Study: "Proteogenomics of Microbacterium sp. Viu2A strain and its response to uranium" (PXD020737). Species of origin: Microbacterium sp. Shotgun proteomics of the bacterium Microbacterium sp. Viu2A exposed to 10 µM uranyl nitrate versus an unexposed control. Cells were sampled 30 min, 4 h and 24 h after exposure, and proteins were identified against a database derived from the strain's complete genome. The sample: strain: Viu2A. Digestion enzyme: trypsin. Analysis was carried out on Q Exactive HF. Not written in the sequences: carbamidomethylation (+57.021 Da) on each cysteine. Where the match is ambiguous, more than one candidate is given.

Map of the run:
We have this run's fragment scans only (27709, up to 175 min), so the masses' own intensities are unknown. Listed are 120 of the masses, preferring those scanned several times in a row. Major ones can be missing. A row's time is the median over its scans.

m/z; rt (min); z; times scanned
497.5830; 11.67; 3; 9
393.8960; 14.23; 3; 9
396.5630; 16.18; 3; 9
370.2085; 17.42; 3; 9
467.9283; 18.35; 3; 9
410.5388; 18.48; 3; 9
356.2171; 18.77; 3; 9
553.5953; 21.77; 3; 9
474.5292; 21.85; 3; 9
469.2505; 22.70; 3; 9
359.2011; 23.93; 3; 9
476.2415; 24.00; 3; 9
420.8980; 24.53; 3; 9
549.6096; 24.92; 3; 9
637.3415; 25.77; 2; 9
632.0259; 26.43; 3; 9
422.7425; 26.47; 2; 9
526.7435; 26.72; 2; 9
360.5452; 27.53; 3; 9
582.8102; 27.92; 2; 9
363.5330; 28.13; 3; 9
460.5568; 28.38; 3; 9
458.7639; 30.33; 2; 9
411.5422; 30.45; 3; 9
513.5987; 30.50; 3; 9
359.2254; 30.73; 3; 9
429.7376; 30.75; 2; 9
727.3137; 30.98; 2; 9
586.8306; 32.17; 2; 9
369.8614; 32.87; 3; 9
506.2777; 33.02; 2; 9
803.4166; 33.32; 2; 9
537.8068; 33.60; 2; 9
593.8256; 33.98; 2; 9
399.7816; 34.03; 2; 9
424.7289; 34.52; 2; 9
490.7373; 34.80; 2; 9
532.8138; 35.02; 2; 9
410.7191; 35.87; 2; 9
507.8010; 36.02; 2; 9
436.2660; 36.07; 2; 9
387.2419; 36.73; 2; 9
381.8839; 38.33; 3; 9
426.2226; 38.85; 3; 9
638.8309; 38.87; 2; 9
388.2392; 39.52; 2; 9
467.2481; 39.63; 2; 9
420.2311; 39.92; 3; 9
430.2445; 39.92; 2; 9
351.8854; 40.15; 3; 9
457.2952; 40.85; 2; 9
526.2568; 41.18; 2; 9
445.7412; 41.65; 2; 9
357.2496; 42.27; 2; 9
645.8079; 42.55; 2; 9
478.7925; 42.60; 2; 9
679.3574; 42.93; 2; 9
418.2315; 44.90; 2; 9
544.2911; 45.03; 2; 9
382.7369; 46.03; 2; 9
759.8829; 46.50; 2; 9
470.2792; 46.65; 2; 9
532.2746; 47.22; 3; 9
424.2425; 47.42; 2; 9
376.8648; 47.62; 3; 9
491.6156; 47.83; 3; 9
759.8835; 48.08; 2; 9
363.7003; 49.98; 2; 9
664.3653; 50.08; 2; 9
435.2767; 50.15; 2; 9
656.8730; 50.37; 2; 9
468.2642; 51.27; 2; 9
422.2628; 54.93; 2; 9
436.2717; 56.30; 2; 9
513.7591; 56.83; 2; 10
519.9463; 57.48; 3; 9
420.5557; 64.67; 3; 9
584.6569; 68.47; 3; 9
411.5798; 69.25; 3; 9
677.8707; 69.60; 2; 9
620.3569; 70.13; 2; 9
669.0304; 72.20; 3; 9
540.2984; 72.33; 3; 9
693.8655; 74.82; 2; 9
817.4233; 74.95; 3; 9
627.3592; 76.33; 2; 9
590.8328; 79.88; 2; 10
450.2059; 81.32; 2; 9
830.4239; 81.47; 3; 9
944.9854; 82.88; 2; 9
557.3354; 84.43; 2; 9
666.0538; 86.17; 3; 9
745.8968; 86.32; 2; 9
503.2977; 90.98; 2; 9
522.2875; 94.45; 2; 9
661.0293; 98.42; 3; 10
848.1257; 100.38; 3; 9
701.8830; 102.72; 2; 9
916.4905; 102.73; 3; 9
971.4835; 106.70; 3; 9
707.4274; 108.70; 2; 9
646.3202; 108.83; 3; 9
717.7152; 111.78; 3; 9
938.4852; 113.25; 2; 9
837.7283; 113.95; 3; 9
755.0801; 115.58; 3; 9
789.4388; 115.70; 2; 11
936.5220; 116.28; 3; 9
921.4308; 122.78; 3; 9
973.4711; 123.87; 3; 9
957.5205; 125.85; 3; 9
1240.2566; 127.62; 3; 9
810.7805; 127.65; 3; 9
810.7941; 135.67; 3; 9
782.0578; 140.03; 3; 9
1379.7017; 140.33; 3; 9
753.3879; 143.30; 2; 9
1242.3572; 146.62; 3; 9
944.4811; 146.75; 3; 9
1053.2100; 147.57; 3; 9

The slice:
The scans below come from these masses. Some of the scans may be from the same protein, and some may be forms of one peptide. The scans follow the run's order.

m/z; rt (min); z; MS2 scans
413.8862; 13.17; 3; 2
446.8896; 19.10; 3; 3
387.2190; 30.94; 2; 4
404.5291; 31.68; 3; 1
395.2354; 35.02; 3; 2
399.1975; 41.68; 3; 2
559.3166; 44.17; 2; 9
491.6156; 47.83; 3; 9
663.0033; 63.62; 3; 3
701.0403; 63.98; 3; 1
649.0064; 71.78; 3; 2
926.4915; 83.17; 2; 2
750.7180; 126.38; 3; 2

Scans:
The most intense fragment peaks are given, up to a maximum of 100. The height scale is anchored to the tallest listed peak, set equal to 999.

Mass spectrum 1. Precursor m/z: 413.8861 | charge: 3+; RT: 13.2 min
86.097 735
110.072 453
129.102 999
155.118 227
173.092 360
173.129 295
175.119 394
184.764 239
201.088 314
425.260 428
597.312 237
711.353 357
Interpreted peaks:
ion	m/z
imm. L/I	86.097
imm. H	110.072
internal AE-CO	173.092
y(1)+	175.119
internal AE	201.088
y(3)+	425.260
y(5)+	597.312
y(6)+	711.353
Assignment: KAESINGDHIR, fairly confident, 90%
From: Glutamate--tRNA ligase (gltX, A0A4Y4B246, Microbacterium maritypicum)

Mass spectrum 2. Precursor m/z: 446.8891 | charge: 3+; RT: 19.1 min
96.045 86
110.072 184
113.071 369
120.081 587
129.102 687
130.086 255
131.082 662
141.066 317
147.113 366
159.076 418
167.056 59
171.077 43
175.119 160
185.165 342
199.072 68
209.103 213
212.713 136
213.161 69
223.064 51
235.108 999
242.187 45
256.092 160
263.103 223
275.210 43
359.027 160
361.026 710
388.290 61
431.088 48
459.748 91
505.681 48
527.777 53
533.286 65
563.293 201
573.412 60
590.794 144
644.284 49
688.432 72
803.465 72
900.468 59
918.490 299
Interpreted peaks:
ion	m/z
imm. F	120.081
y(1)-H2O+	129.102
y(1)-NH3+	130.086
a(2)+	131.082
b(2)-H2O+	141.066
y(1)+	147.113
b(2)+	159.076
internal DF-CO	235.108
internal KL	242.187
b(3)-H2O+	256.092
internal DF	263.103
y(2)+	275.210
y(3)+	388.290
y(8)++	459.748
y(9)++	533.286
y(5)+	573.412
y(10)++	590.794
y(6)+	688.432
y(7)+	803.465
y(8)-H2O+	900.468
y(8)+	918.490
Assignment: GTDFDDDGKLKK, confident, 99%
From: DNA topoisomerase 1 (topA_1, A0A4Y4B4J7, Microbacterium maritypicum)

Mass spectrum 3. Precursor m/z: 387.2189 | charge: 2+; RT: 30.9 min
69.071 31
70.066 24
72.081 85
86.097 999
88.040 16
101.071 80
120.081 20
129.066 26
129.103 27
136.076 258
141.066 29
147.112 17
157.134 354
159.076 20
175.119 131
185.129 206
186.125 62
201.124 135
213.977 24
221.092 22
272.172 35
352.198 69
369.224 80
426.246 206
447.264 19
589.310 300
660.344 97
Interpreted peaks:
ion	m/z
imm. P	70.066
imm. L/I	86.097
imm. Y	136.076
a(2)+	157.134
y(1)+	175.119
b(2)+	185.129
internal YG	221.092
y(2)+	272.172
y(3)-NH3+	352.198
y(3)+	369.224
y(4)+	426.246
y(5)+	589.310
y(6)+	660.344
Assignment: IAYGPPR, confident, 99%
From: Glutamate--tRNA ligase (gltX, A0A4Y4B246, Microbacterium maritypicum)

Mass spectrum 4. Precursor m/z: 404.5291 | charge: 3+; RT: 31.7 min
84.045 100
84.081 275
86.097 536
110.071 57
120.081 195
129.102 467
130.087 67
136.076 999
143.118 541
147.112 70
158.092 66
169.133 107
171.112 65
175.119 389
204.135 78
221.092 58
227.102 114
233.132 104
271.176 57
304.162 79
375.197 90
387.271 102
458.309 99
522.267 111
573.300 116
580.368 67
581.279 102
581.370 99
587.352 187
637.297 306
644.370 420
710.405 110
Interpreted peaks:
ion	m/z
imm. E-H2O	84.045
imm. K-NH3	84.081
imm. L/I	86.097
imm. F	120.081
y(1)-NH3+	158.092
y(1)+	175.119
a(2)+	233.132
y(2)+	304.162
y(3)+	375.197
y(4)+	522.267
y(5)+	637.297
Assignment: M[Oxidation]LGEKDFAER, confident, 99%
From: Glutamate--tRNA ligase (gltX, A0A4Y4B246, Microbacterium maritypicum)

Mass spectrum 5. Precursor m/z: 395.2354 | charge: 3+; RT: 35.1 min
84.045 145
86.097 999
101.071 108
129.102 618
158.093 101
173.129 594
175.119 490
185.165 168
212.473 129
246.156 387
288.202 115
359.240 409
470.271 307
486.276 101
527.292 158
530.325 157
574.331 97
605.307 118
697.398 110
Interpreted peaks:
ion	m/z
imm. Q-NH3	84.045
imm. L/I	86.097
imm. Q	101.071
y(1)-NH3+	158.093
y(1)+	175.119
a(2)+	185.165
y(2)+	246.156
y(3)+	359.240
y(4)-NH3+	470.271
y(9)++	486.276
y(5)-NH3+	527.292
b(7)+	697.398
Assignment: LVRVDGGQLAR, confident, 99%
From: DNA topoisomerase 1 (topA_1, A0A4Y4B4J7, Microbacterium maritypicum)

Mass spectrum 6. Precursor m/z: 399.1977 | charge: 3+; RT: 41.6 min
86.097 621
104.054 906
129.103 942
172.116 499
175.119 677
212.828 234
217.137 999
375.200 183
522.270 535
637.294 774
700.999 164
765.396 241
Compared with scan 4, the neutral mass is about 15.99 Da lighter. The peaks in common include that scan's y(1)+, y(3)+, y(4)+ and y(5)+.
Interpreted peaks:
ion	m/z
imm. L/I	86.097
imm. M	104.054
y(1)+	175.119
a(2)+	217.137
y(3)+	375.200
y(4)+	522.270
y(5)+	637.294
y(6)+	765.396
Assignment: MLGEKDFAER, confident, 99%
From: Glutamate--tRNA ligase (gltX, A0A4Y4B246, Microbacterium maritypicum)

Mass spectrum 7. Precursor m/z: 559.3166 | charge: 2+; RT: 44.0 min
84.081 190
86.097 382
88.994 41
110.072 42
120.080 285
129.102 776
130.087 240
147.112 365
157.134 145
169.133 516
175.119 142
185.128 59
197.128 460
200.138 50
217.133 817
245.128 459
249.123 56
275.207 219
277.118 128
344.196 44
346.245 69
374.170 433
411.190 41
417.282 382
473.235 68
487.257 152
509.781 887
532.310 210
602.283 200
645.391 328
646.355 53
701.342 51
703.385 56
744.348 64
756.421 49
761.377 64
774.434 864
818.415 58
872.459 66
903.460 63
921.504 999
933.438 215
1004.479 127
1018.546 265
Interpreted peaks:
ion	m/z
imm. K-NH3	84.081
imm. L/I	86.097
imm. F	120.080
y(1)-H2O+	129.102
y(1)-NH3+	130.087
y(1)+	147.112
a(2)+	169.133
b(2)+	197.128
internal AK	200.138
internal PF-CO	217.133
internal PF	245.128
internal FE-CO	249.123
y(2)+	275.207
internal FE	277.118
b(3)+	344.196
y(3)+	346.245
internal PFE	374.170
y(4)+	417.282
b(4)+	473.235
internal PFEI	487.257
y(9)++	509.781
y(5)+	532.310
internal PFEID	602.283
y(6)+	645.391
y(7)-H2O+	756.421
y(7)+	774.434
y(8)+	921.504
y(9)+	1018.546
Assignment: VPFEIDAAKK, confident, 99%
From: Small ribosomal subunit protein bS16 (rpsP, A0A4Y4B6K9, Microbacterium maritypicum)

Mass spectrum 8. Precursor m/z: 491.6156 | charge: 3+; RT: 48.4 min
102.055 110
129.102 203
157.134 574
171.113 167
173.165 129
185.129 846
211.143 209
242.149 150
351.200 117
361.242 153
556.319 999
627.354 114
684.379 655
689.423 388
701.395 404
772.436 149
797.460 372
Interpreted peaks:
ion	m/z
a(2)+	157.134
internal LG	171.113
b(2)+	185.129
internal LQ	242.149
y(7)++	351.200
b(7)-NH3+	684.379
b(7)+	701.395
b(8)+	772.436
Assignment: LAFGALQALGDAGLR, tentative, 60%
From: Transcriptional regulator (NS220_14830, A0A147EU86, Microbacterium testaceum), if the peptide is right

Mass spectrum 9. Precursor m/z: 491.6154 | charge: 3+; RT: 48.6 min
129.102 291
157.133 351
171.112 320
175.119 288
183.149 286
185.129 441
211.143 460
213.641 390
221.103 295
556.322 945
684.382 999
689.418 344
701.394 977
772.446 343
Interpreted peaks:
ion	m/z
a(2)+	157.133
internal LG	171.112
y(1)+	175.119
b(2)+	185.129
b(7)-NH3+	684.382
b(7)+	701.394
b(8)+	772.446
Assignment: LAFGALQALGDAGLR, fairly confident, 90%
From: Transcriptional regulator (NS220_14830, A0A147EU86, Microbacterium testaceum)

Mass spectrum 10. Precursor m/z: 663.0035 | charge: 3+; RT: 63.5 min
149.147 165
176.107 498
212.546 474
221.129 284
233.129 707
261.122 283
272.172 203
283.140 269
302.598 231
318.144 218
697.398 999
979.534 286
Interpreted peaks:
ion	m/z
y(2)+	272.172
internal PAN	283.140
b(3)+	318.144
y(6)+	697.398
y(9)+	979.534
Assignment: YGPYLEVADPANPEAKPR, tentative, 60%
From: DNA topoisomerase 1 (topA_1, A0A4Y4B4J7, Microbacterium maritypicum), if the peptide is right

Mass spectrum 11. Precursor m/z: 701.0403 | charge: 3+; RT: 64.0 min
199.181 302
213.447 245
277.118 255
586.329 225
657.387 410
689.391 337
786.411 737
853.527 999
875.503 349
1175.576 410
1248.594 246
Interpreted peaks:
ion	m/z
internal EF	277.118
b(6)+	586.329
b(8)+	786.411
y(8)+	853.527
b(12)+	1248.594
Assignment: RASSALAEFEADPVSGKPIR, tentative, 60%
From: DNA topoisomerase 1 (topA_1, A0A4Y4B4J7, Microbacterium maritypicum), if the peptide is right

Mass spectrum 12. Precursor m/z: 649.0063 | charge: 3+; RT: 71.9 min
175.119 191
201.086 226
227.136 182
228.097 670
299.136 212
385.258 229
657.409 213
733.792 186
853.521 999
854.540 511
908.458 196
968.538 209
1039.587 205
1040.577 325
Interpreted peaks:
ion	m/z
y(1)+	175.119
internal AE	201.086
b(3)-H2O+	228.097
b(4)-H2O+	299.136
y(3)+	385.258
y(6)+	657.409
y(8)+	853.521
y(9)+	968.538
y(10)+	1039.587
Assignment: ASSALAEFEADPVSGKPIR, fairly confident, 90%
From: DNA topoisomerase 1 (topA_1, A0A4Y4B4J7, Microbacterium maritypicum)

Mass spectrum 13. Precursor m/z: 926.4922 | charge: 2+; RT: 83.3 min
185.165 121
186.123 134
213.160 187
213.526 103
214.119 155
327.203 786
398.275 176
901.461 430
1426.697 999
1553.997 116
Interpreted peaks:
ion	m/z
a(2)+	185.165
internal VN-CO	186.123
b(2)+	213.160
internal VN	214.119
b(3)+	327.203
y(8)+	901.461
y(13)+	1426.697
Assignment: IVNVPEDLAPDELTAQK, fairly confident, 90%
From: DNA topoisomerase 1 (topA_1, A0A4Y4B4J7, Microbacterium maritypicum)

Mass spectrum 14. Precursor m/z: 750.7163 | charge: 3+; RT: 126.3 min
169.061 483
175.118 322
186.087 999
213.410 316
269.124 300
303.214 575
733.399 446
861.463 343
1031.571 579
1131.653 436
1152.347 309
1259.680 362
Interpreted peaks:
ion	m/z
b(2)-NH3+	169.061
y(1)+	175.118
b(2)+	186.087
b(3)-H2O+	269.124
y(2)+	303.214
y(6)+	733.399
y(7)+	861.463
y(9)+	1031.571
y(11)+	1259.680
Assignment: GQTVEDITFEVAVQMLADKR, fairly confident, 90%
From: DNA topoisomerase 1 (topA_1, A0A4Y4B4J7, Microbacterium maritypicum)

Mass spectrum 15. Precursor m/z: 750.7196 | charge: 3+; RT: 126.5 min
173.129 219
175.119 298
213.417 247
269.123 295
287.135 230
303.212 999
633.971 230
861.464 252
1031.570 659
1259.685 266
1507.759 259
Same precursor as scan 14 and at about the same time. Recurring here: that scan's y(1)+, y(2)+, y(7)+, y(9)+ and y(11)+.
Interpreted peaks:
ion	m/z
y(1)+	175.119
b(3)-H2O+	269.123
b(3)+	287.135
y(2)+	303.212
y(7)+	861.464
y(9)+	1031.570
y(11)+	1259.685
Assignment: GQTVEDITFEVAVQMLADKR, fairly confident, 90%
From: DNA topoisomerase 1 (topA_1, A0A4Y4B4J7, Microbacterium maritypicum)

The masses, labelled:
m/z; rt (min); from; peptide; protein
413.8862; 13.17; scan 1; KAESINGDHIR; gltX
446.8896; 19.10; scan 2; GTDFDDDGKLKK; DNA topoisomerase 1 (A0A4Y4B4J7)
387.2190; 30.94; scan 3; IAYGPPR; gltX
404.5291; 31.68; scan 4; M[Oxidation]LGEKDFAER; gltX
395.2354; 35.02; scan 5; LVRVDGGQLAR; DNA topoisomerase 1 (A0A4Y4B4J7)
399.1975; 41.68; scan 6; MLGEKDFAER; gltX
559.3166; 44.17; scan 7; VPFEIDAAKK; rpsP
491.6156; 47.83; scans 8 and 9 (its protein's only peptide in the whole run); LAFGALQALGDAGLR; Transcriptional regulator (A0A147EU86) (rests on one peptide)
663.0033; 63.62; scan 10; YGPYLEVADPANPEAKPR (uncertain); DNA topoisomerase 1 (A0A4Y4B4J7), if the peptide is right
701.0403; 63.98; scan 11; RASSALAEFEADPVSGKPIR (uncertain); DNA topoisomerase 1 (A0A4Y4B4J7), if the peptide is right
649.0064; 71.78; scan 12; ASSALAEFEADPVSGKPIR; DNA topoisomerase 1 (A0A4Y4B4J7)
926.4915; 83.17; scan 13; IVNVPEDLAPDELTAQK; DNA topoisomerase 1 (A0A4Y4B4J7)
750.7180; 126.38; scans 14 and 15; GQTVEDITFEVAVQMLADKR; DNA topoisomerase 1 (A0A4Y4B4J7)

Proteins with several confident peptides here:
- Scans 1, 3, 4 and 6: 3 peptides of Glutamate--tRNA ligase (gltX, A0A4Y4B246, Microbacterium maritypicum). These scans cover residues 333-353 and 458-464 of its 501 residues.
- Scans 2, 5, 12, 13, 14 and 15: 5 peptides of DNA topoisomerase 1 (topA_1, A0A4Y4B4J7, Microbacterium maritypicum). These scans cover residues 221-243, 640-656, 817-835 and 857-876 of its 953 residues. Scans 10 and 11 may belong here too.